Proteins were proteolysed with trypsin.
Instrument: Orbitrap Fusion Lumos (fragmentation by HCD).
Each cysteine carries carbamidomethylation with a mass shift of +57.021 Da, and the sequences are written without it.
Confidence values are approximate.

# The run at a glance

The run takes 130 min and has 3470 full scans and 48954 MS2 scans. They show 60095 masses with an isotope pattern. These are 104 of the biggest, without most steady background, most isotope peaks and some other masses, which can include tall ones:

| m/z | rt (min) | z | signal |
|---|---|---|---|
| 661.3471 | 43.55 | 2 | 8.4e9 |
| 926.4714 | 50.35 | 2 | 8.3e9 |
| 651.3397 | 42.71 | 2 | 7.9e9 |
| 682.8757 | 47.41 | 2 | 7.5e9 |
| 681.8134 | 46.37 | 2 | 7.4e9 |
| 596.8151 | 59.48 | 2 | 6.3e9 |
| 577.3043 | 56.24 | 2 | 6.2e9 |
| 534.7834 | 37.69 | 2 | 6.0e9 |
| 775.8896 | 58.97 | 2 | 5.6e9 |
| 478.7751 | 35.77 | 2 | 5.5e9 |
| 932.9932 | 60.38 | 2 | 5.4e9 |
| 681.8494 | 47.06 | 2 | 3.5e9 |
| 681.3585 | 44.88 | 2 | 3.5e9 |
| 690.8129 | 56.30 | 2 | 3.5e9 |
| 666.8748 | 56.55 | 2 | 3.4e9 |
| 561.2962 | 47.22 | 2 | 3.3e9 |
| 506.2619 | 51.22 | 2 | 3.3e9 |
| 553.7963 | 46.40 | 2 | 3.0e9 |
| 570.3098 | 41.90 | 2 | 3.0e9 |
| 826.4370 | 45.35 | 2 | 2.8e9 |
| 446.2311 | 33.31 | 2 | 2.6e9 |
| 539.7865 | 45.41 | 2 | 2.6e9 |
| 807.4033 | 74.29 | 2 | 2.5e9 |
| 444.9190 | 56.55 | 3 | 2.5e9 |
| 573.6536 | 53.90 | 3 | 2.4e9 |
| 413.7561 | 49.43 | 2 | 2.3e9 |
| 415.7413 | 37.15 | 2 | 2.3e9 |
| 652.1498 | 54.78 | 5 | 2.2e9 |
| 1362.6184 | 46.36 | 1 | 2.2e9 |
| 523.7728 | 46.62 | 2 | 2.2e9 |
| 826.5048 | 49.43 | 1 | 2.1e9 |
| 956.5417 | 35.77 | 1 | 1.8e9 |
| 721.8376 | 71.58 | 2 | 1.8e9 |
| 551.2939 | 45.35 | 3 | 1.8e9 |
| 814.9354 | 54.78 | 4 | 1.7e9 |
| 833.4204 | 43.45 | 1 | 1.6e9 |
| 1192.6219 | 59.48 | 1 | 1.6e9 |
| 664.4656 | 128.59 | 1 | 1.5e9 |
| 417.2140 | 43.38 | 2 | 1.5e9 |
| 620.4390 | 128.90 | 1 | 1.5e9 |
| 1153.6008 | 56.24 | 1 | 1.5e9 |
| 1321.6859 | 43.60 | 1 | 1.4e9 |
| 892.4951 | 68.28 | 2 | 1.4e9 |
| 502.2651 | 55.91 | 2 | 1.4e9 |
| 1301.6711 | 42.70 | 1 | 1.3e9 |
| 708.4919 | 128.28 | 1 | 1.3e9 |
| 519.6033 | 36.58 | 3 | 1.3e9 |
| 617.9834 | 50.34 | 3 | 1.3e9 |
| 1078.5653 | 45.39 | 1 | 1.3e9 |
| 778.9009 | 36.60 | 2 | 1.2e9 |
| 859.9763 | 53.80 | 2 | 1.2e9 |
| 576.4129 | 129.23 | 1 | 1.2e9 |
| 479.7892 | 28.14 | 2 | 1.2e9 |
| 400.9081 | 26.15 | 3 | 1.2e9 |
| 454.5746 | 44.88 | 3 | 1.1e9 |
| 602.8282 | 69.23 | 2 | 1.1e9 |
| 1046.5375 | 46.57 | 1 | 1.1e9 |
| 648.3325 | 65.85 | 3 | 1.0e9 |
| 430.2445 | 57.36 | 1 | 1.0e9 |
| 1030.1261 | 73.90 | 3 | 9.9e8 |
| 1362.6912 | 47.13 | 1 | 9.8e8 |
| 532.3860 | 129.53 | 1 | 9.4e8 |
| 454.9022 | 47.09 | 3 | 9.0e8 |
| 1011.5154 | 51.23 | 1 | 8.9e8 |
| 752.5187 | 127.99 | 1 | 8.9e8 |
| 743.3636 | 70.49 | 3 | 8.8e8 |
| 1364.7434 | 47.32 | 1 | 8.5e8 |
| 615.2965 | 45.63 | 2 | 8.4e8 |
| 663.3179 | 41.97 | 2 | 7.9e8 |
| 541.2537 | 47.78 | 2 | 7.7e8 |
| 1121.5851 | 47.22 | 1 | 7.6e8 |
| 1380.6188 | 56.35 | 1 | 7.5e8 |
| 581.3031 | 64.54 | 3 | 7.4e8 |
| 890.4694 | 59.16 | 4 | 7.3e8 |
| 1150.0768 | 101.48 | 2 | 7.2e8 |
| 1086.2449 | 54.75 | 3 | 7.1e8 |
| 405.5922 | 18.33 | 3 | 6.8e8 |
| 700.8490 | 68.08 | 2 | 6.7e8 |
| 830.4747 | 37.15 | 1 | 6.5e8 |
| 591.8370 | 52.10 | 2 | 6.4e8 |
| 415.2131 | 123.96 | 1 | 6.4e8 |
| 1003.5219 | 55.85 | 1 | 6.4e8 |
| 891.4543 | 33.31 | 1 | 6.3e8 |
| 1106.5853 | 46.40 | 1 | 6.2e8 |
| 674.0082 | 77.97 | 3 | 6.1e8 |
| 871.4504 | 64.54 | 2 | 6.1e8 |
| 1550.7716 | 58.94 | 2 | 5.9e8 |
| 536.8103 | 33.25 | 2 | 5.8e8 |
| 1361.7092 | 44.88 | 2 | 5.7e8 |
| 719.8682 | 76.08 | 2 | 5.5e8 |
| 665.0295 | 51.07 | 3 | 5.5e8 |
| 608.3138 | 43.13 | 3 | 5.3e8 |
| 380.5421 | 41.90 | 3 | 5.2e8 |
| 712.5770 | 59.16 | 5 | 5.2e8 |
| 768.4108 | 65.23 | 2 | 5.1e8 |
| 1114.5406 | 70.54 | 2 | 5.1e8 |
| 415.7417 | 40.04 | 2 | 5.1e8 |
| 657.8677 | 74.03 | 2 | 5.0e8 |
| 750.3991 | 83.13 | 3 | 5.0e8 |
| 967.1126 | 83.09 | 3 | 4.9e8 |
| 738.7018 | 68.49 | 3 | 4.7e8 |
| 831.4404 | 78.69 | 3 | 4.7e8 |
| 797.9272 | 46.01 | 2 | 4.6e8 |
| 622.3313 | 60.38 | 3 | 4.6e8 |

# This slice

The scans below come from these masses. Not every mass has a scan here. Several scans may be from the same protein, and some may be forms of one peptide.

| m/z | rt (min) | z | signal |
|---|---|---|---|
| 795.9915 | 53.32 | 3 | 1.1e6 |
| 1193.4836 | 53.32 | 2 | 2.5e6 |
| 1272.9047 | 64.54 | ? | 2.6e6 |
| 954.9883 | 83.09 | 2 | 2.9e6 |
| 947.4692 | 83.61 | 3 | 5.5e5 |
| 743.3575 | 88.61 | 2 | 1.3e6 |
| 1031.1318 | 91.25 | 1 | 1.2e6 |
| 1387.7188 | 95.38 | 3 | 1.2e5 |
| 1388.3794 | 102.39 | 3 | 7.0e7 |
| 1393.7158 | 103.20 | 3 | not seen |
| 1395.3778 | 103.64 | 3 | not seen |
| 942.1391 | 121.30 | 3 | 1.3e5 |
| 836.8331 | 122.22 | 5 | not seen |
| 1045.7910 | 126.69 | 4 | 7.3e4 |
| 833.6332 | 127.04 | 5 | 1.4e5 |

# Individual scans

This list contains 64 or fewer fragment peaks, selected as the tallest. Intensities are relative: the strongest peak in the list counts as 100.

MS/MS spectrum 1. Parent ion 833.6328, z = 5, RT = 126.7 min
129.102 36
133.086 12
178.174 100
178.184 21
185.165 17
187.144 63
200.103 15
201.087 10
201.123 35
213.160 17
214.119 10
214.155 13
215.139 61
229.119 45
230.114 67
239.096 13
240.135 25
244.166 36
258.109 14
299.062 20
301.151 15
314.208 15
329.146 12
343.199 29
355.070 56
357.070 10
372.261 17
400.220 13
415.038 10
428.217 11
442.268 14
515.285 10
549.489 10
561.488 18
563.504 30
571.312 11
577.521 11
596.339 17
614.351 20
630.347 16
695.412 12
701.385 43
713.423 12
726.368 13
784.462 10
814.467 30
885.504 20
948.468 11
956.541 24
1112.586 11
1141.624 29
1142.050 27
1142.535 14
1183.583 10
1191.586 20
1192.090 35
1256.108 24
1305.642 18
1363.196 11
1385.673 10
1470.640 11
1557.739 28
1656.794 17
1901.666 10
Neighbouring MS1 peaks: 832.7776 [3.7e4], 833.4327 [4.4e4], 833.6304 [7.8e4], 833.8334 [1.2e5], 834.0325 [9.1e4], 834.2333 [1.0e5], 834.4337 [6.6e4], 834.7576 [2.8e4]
What each peak is:
244.166 → y2
372.261 → y3
630.347 → y5
701.385 → y6
814.467 → y7
885.504 → y8
956.541 → y9
1141.624 → y11
571.312 → y11 2+
1557.739 → y15
1656.794 → y16
1142.050 → y22 2+
1191.586 → y23 2+
1256.108 → y24 2+
1305.642 → y25 2+
215.139 → b2
314.208 → b3
515.285 → b5
614.351 → b6
713.423 → b7
784.462 → b8
1112.586 → b11
129.102 → y1-H2O
596.339 → b6-H2O
695.412 → b7-H2O
187.144 → a2
185.165 → int(LV-CO)
200.103 → int(AQ)
201.087 → int(EA)
201.123 → int(VT)
213.160 → int(LV)
214.119 → int(VN)
229.119 → int(VE)
230.114 → int(TQ)
258.109 → int(QE)
301.151 → int(VNS)
329.146 → int(AQE)
343.199 → int(TQI)
400.220 → int(VNSV)
428.217 → int(VAQE)
442.268 → int(VTQI)
1192.090 → y23 2+ isotope
Ranking: {"TLVNSVVAQEAVTQIVEVGTMVTHVGDEN(deam)GQAAIAEEKPK picked at isotope +1": "85%"}

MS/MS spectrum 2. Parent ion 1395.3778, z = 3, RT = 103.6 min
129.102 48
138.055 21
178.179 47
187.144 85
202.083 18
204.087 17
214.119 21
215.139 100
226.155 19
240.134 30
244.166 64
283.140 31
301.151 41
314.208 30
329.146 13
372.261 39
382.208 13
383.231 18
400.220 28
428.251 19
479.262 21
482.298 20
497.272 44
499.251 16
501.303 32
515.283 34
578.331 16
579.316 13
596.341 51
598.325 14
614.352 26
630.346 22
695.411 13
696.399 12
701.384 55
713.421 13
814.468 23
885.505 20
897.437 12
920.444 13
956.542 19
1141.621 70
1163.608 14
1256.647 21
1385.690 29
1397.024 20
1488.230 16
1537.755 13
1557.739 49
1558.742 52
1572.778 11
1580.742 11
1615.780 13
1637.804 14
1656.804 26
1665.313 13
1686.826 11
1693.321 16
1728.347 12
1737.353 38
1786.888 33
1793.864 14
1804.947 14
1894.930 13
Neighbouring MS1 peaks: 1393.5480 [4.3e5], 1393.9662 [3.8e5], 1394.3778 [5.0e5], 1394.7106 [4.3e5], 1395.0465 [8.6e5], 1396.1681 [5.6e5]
What each peak is:
244.166 → y2
372.261 → y3
501.303 → y4
630.346 → y5
701.384 → y6
814.468 → y7
885.505 → y8
956.542 → y9
1141.621 → y11
215.139 → b2
314.208 → b3
428.251 → b4
515.283 → b5
614.352 → b6
713.421 → b7
129.102 → y1-H2O
226.155 → y2-H2O
1637.804 → y16-H2O
497.272 → b5-H2O
596.341 → b6-H2O
695.411 → b7-H2O
696.399 → b7-NH3
1256.647 → b24-NH3 2+
187.144 → a2
202.083 → int(NS)
214.119 → int(VN)
283.140 → int(VNS-H2O)
301.151 → int(VNS)
400.220 → int(VNSV)
Ranking: {"TLVNSVVAQEAVTQIVEVGTMVTHVGDENGQAAIAEEKPK with a sodium ion in place of a proton (+21.982 Da); the site is not settled": "40%"}

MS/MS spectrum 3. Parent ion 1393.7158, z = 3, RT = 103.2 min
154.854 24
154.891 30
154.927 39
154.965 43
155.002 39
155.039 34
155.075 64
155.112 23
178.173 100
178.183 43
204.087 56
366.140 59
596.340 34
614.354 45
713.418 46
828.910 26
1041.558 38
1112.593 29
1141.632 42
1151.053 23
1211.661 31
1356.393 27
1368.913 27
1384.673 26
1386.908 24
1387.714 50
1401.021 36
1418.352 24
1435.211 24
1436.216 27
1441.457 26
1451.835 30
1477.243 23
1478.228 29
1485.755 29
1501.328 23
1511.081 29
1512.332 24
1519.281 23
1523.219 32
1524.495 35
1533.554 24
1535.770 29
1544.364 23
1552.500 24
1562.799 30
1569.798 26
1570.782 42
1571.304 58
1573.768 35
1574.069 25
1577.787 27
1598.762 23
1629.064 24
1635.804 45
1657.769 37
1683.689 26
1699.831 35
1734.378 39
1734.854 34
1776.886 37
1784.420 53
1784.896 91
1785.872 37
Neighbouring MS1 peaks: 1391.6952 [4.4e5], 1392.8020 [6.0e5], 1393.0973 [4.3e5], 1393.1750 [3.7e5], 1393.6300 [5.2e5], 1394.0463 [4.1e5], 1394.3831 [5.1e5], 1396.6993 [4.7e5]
What each peak is:
1141.632 → y11
828.910 → y16 2+
1569.798 → y30 2+
614.354 → b6
713.418 → b7
1041.558 → b10
1112.593 → b11
1211.661 → b12
596.340 → b6-H2O
1387.714 → precursor-H2O 3+
Ranking: {"TLVNSVVAQEAVTQIVEVGTM(ox)VTHVGDEN(deam)GQAAIAEEKPK": "55%"}

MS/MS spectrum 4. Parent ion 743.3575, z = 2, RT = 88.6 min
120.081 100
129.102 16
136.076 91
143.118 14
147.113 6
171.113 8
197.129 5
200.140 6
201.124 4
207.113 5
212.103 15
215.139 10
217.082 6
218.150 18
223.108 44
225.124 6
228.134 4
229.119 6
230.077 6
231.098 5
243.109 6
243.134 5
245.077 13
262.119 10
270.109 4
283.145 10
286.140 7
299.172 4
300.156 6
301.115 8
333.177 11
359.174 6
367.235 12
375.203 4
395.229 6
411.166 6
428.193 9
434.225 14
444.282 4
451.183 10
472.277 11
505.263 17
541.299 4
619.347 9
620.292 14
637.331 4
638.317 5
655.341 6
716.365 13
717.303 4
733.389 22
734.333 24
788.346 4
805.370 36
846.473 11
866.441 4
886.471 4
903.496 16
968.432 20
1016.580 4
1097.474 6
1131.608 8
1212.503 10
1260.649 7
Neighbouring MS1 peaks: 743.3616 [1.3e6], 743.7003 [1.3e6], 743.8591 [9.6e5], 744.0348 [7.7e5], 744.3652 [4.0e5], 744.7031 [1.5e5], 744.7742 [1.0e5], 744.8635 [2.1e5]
What each peak is:
223.108 → y2
243.134 → b2
300.156 → b3
541.299 → b5
655.341 → b6
866.441 → b8
225.124 → b2-H2O
395.229 → b4-H2O
637.331 → b6-H2O
638.317 → b6-NH3
215.139 → a2
299.172 → int(GIQ)
359.174 → int(PNF)
120.081 → imm. F
136.076 → imm. Y
Ranking: {"ELGIQNPNFSYFG": "90%"}

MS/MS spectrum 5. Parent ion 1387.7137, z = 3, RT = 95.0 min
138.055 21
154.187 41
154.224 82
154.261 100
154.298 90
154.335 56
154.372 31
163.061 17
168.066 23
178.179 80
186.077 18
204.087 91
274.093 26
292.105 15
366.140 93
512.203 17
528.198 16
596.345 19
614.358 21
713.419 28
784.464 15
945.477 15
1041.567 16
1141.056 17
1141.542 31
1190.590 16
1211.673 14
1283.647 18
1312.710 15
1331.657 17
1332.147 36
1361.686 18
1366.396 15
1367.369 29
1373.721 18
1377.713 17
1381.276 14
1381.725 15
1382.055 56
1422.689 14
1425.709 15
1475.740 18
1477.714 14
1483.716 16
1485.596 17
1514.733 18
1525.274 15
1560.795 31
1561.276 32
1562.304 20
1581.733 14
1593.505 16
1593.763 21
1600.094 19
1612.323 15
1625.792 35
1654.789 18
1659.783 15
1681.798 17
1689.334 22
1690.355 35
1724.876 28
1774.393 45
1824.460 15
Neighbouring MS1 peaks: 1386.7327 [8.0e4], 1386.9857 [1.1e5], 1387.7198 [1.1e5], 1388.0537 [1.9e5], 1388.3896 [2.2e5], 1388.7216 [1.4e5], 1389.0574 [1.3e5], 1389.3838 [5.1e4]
What each peak is: nothing assigned
Ranking: no reliable match

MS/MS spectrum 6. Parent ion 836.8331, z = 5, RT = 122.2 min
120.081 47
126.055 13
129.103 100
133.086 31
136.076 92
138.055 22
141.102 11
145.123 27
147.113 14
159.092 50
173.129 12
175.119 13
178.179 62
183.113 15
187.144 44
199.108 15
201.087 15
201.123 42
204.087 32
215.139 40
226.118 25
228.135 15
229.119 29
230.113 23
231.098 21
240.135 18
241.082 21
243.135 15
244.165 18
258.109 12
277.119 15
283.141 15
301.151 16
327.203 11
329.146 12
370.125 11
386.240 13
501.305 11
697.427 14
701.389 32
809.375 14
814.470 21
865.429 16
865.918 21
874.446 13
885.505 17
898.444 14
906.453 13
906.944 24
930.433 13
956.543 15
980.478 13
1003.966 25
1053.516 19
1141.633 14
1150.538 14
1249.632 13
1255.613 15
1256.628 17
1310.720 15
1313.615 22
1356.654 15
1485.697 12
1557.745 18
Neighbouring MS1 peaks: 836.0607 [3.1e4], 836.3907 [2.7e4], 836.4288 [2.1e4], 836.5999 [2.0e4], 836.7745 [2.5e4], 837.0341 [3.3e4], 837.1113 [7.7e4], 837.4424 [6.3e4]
What each peak is:
147.113 → y1
244.165 → y2
501.305 → y4
701.389 → y6
814.470 → y7
885.505 → y8
956.543 → y9
1141.633 → y11
1557.745 → y15
215.139 → b2
129.103 → y1-H2O
187.144 → a2
283.141 → int(VNS-H2O)
301.151 → int(VNS)
327.203 → int(LVN)
329.146 → int(AQE)
Ranking: {"TLVNSVVAQEAVTQIVEVGTM(ox)VTHVGDEN(deam)GQAAIAEEKPK picked at isotope +1": "80%", "TLVN(deam)SVVAQEAVTQIVEVGTM(ox)VTHVGDEN(deam)GQAAIAEEKPK": "5%"}

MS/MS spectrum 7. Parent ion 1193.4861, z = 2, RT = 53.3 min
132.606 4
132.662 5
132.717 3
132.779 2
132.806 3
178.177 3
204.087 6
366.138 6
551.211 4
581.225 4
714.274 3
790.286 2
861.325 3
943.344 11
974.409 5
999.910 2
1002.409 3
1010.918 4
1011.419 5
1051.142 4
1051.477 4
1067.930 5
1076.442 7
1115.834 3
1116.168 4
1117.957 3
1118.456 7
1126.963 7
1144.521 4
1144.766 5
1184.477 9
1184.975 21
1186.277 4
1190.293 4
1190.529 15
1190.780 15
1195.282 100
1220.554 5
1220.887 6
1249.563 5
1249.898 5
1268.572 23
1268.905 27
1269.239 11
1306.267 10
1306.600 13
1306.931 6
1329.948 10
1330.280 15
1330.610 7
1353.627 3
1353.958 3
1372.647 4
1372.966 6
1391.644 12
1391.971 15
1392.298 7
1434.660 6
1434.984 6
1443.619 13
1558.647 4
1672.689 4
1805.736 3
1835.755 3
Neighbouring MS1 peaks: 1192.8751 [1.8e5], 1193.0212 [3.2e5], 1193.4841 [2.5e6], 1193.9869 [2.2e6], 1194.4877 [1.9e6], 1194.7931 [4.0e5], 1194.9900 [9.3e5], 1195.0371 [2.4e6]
What each peak is:
581.225 → y5
1443.619 → y13
1558.647 → y14
1672.689 → y15
1835.755 → y16
999.910 → y17 2+
551.211 → b5
714.274 → b6
943.344 → b8
1805.736 → b16
1010.918 → b18 2+
1076.442 → b19 2+
1126.963 → b20 2+
1002.409 → b18-NH3 2+
1067.930 → b19-NH3 2+
1117.957 → b20-H2O 2+
1118.456 → b20-NH3 2+
1184.477 → precursor-H2O 2+
1184.975 → precursor-NH3 2+
1011.419 → b18 2+ isotope
Ranking: {"GTNDYYNDPNGNHLTESQMTD": "90%"}

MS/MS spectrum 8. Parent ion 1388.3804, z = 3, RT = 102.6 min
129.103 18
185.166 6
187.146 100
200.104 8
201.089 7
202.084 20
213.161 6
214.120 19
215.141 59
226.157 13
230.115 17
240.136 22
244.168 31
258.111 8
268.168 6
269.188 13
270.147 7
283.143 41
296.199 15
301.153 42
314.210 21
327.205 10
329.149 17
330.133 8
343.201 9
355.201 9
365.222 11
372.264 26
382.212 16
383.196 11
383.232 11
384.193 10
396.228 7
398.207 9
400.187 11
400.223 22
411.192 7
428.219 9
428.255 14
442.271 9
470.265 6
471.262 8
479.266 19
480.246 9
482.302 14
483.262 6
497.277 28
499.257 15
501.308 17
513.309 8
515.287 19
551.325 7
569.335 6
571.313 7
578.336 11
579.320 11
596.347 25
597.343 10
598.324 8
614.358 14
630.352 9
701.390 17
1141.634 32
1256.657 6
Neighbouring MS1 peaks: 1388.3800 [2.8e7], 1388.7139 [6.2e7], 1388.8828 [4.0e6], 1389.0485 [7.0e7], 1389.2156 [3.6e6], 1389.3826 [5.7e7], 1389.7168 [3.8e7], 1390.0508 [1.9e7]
What each peak is:
244.168 → y2
372.264 → y3
501.308 → y4
630.352 → y5
701.390 → y6
1141.634 → y11
1256.657 → y12
215.141 → b2
314.210 → b3
428.255 → b4
515.287 → b5
614.358 → b6
129.103 → y1-H2O
226.157 → y2-H2O
470.265 → y9-NH3 2+
296.199 → b3-H2O
497.277 → b5-H2O
596.347 → b6-H2O
187.146 → a2
185.166 → int(LV-CO)
200.104 → int(AQ)
201.089 → int(EA)
202.084 → int(NS)
213.161 → int(LV)
214.120 → int(VN)
230.115 → int(TQ)
258.111 → int(QE)
283.143 → int(VNS-H2O)
301.153 → int(VNS)
327.205 → int(LVN)
329.149 → int(AQE)
330.133 → int(AEE)
343.201 → int(TQI)
355.201 → int(EKP)
400.187 → int(AQEA)
400.223 → int(VNSV)
428.219 → int(VAQE)
442.271 → int(VTQI)
Ranking: {"TLVNSVVAQEAVTQIVEVGTMVTHVGDEN(deam)GQAAIAEEKPK": "90%"}

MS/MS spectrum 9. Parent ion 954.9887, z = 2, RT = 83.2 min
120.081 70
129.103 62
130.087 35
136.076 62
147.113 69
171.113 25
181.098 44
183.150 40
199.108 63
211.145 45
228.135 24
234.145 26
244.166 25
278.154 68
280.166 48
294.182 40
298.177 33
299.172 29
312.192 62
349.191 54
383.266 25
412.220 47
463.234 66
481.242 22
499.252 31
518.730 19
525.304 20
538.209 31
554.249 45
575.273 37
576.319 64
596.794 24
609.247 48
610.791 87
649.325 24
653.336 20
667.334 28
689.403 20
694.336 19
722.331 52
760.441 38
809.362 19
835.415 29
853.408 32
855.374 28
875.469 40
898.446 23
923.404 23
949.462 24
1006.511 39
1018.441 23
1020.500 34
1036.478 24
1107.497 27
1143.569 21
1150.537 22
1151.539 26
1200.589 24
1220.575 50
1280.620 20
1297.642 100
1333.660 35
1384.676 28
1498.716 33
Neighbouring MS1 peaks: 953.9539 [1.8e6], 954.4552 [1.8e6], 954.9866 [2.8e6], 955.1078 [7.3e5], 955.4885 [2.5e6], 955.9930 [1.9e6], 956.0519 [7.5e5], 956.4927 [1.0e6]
What each peak is:
147.113 → y1
278.154 → y2
349.191 → y3
463.234 → y4
576.319 → y5
689.403 → y6
760.441 → y7
875.469 → y8
1006.511 → y9
1143.569 → y10
1200.589 → y11
1297.642 → y12
649.325 → y12 2+
1384.676 → y13
1498.716 → y14
898.446 → y17 2+
211.145 → b2
312.192 → b3
525.304 → b5
575.273 → b11 2+
1220.575 → b12
610.791 → b12 2+
1333.660 → b13
667.334 → b13 2+
129.103 → y1-H2O
130.087 → y1-NH3
1280.620 → y12-NH3
294.182 → b3-H2O
183.150 → a2
171.113 → int(PT-CO)
181.098 → int(PT-H2O)
199.108 → int(PT)
228.135 → int(LN)
280.166 → int(PTV-H2O)
298.177 → int(PTV)
299.172 → int(LNA)
412.220 → int(PTVN)
499.252 → int(PTVNS)
538.209 → int(PGHMD)
609.247 → int(PGHMDA)
Ranking: {"IPTVNSPGHMDAILNAMK": "99%"}

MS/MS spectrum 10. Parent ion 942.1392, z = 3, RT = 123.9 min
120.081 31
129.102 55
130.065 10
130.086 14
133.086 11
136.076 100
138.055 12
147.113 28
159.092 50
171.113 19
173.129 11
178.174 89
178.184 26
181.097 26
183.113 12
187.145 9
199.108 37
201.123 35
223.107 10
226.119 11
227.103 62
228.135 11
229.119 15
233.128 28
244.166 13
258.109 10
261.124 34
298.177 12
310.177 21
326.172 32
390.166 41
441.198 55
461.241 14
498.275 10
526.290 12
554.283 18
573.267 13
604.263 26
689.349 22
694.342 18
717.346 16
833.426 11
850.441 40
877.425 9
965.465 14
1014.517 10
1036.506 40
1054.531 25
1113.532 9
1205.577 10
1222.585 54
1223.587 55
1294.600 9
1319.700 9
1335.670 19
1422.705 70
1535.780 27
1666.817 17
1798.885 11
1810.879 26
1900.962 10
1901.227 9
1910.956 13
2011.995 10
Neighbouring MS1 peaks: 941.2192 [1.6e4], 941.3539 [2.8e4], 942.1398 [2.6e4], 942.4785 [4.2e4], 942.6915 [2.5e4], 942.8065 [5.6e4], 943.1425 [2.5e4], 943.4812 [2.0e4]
What each peak is:
147.113 → y1
310.177 → y2
694.342 → y6
850.441 → y7
965.465 → y8
1036.506 → y9
1222.585 → y10
1335.670 → y11
1422.705 → y12
1535.780 → y13
1666.817 → y14
877.425 → y15 2+
1810.879 → y16
1054.531 → y19 2+
261.124 → b2
390.166 → b3
604.263 → b5
717.346 → b6
1014.517 → b9
129.102 → y1-H2O
130.086 → y1-NH3
233.128 → a2
689.349 → a6
171.113 → int(PT-CO)
173.129 → int(TV-CO)
181.097 → int(PT-H2O)
183.113 → int(TV-H2O)
199.108 → int(PT)
201.123 → int(TV)
227.103 → int(PE)
229.119 → int(EV)
298.177 → int(PTV)
326.172 → int(PEV)
441.198 → int(PEVD)
554.283 → int(PEVDL)
573.267 → int(PTVGSM)
136.076 → imm. Y
159.092 → imm. W
1223.587 → y10 isotope
Ranking: {"YPEVDLPTVGSMLSIWADRPSAEYK": "99%"}

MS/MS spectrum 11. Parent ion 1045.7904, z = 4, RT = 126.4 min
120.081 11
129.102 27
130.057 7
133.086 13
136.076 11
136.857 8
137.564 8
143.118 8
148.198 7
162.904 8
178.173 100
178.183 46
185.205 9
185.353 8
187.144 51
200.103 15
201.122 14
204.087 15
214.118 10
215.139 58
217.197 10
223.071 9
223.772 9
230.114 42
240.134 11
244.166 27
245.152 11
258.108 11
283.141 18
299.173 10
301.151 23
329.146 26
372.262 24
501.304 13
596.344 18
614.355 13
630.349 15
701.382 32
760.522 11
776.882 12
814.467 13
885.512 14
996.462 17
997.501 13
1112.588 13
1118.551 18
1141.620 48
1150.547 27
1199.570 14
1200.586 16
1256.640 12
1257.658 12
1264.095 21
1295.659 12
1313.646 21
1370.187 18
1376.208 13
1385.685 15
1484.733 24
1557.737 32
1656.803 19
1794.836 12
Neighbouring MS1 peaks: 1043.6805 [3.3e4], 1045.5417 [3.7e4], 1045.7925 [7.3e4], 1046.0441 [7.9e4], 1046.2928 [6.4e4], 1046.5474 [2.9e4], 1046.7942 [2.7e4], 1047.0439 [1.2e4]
What each peak is:
244.166 → y2
372.262 → y3
501.304 → y4
630.349 → y5
701.382 → y6
814.467 → y7
885.512 → y8
1141.620 → y11
1256.640 → y12
1385.685 → y13
1557.737 → y15
1656.803 → y16
997.501 → y19 2+
1199.570 → y23 2+
1264.095 → y24 2+
1313.646 → y25 2+
1370.187 → y26 2+
1484.733 → y28 2+
215.139 → b2
614.355 → b6
1112.588 → b11
129.102 → y1-H2O
596.344 → b6-H2O
1295.659 → b13-NH3
187.144 → a2
200.103 → int(AQ)
201.122 → int(VT)
214.118 → int(VN)
230.114 → int(TQ)
258.108 → int(QE)
283.141 → int(VNS-H2O)
299.173 → int(VAQ)
301.151 → int(VNS)
329.146 → int(AQE)
Ranking: {"TLVNSVVAQEAVTQIVEVGTM(ox)VTHVGDEN(deam)GQAAIAEEKPK picked at isotope +1": "90%"}

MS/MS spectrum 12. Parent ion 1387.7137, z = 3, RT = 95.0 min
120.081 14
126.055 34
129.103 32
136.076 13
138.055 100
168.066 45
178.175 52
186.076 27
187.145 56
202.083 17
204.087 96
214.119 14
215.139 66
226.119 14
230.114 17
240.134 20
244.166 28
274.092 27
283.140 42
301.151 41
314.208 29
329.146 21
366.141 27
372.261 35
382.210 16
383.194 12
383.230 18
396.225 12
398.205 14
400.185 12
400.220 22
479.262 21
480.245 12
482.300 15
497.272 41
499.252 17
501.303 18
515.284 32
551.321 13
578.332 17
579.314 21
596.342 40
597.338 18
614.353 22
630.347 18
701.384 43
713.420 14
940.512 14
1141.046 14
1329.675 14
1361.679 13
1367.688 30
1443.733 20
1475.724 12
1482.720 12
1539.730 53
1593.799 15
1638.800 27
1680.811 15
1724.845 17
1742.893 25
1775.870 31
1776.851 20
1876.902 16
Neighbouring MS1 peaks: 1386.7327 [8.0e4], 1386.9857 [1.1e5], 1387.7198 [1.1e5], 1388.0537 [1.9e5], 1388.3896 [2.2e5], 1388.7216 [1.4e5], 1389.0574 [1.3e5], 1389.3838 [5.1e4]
What each peak is:
244.166 → y2
372.261 → y3
501.303 → y4
630.347 → y5
701.384 → y6
1367.688 → y13
1482.720 → y14
1539.730 → y15
1638.800 → y16
1775.870 → y17
1876.902 → y18
1141.046 → y22 2+
1475.724 → y28 2+
1724.845 → y33 2+
215.139 → b2
314.208 → b3
515.284 → b5
614.353 → b6
713.420 → b7
129.103 → y1-H2O
1443.733 → y28-CH4SO 2+
1680.811 → y32-NH3 2+
497.272 → b5-H2O
596.342 → b6-H2O
187.145 → a2
283.140 → int(VNS-H2O)
301.151 → int(VNS)
329.146 → int(AQE)
400.185 → int(AQEA)
400.220 → int(VNSV)
Ranking: {"TLVNSVVAQEAVTQIVEVGTM(ox)VTHVGDEN(-nh3)GQAAIAEEKPK": "25%", "TLVNSVVAQEAVTQIVEVGTM(ox)VTHVGDENGQ(-nh3)AAIAEEKPK": "10%"}
The site of the modification is ambiguous.

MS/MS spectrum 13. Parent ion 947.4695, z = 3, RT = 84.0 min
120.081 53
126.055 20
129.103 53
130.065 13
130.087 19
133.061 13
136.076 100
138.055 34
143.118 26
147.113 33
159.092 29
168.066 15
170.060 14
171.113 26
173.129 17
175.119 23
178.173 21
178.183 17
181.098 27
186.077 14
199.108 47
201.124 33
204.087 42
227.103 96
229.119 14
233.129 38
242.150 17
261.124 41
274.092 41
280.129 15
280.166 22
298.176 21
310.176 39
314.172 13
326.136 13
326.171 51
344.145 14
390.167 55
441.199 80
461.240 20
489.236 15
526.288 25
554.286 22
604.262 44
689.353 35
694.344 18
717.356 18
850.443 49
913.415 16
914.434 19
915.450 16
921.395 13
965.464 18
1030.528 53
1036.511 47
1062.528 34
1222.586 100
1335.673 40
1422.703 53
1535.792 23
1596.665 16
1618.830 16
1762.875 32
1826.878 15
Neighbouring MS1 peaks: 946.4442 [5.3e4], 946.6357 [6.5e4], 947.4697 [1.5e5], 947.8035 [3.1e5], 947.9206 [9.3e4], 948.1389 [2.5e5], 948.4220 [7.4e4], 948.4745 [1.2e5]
Against scan 10, this peptide measures about 15.99 Da heavier. The peaks in common include that scan's y6, y7, y8, y9, y10, y11, y12 and y13. Shifted by that mass, divided by the ion's charge: scan 10's y16 to 1826.878, y19 2+ to 1062.528.
What each peak is:
147.113 → y1
310.176 → y2
694.344 → y6
850.443 → y7
965.464 → y8
1036.511 → y9
1222.586 → y10
1335.673 → y11
1422.703 → y12
1535.792 → y13
1826.878 → y16
1062.528 → y19 2+
261.124 → b2
390.167 → b3
489.236 → b4
604.262 → b5
915.450 → b8
129.103 → y1-H2O
130.087 → y1-NH3
1618.830 → y14-CH4SO
1762.875 → y16-CH4SO
1030.528 → y19-CH4SO 2+
233.129 → a2
461.240 → a4
171.113 → int(PT-CO)
173.129 → int(TV-CO)
181.098 → int(PT-H2O)
199.108 → int(PT)
201.124 → int(TV)
227.103 → int(PE)
229.119 → int(EV)
280.166 → int(PTV-H2O)
298.176 → int(PTV)
326.136 → int(EVD-H2O)
326.171 → int(PEV)
344.145 → int(EVD)
441.199 → int(PEVD)
554.286 → int(PEVDL)
136.076 → imm. Y
159.092 → imm. W
Ranking: {"YPEVDLPTVGSM(ox)LSIWADRPSAEYK": "99%"}

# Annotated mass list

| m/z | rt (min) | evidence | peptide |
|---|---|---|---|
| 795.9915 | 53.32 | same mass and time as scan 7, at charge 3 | GTNDYYNDPNGNHLTESQMTD |
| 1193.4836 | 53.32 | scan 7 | GTNDYYNDPNGNHLTESQMTD |
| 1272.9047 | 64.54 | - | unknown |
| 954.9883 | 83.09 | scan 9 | IPTVNSPGHMDAILNAMK |
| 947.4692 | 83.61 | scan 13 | YPEVDLPTVGSM(ox)LSIWADRPSAEYK |
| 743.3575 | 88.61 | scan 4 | ELGIQNPNFSYFG |
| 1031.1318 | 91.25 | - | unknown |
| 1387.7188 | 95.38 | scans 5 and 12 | TLVNSVVAQEAVTQIVEVGTM(ox)VTHVGDEN(-nh3)GQAAIAEEKPK (only a guess) |
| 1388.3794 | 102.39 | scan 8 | TLVNSVVAQEAVTQIVEVGTMVTHVGDEN(deam)GQAAIAEEKPK |
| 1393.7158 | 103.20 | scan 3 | TLVNSVVAQEAVTQIVEVGTM(ox)VTHVGDEN(deam)GQAAIAEEKPK (uncertain) |
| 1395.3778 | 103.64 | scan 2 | TLVNSVVAQEAVTQIVEVGTMVTHVGDENGQAAIAEEKPK with a sodium ion in place of a proton (+21.982 Da); the site is not settled (only a guess) |
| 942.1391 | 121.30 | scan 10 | YPEVDLPTVGSMLSIWADRPSAEYK |
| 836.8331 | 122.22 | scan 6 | TLVNSVVAQEAVTQIVEVGTM(ox)VTHVGDEN(deam)GQAAIAEEKPK picked at isotope +1 (modification uncertain) |
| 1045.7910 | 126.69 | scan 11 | TLVNSVVAQEAVTQIVEVGTM(ox)VTHVGDEN(deam)GQAAIAEEKPK picked at isotope +1 |
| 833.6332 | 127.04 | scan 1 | TLVNSVVAQEAVTQIVEVGTMVTHVGDEN(deam)GQAAIAEEKPK picked at isotope +1 |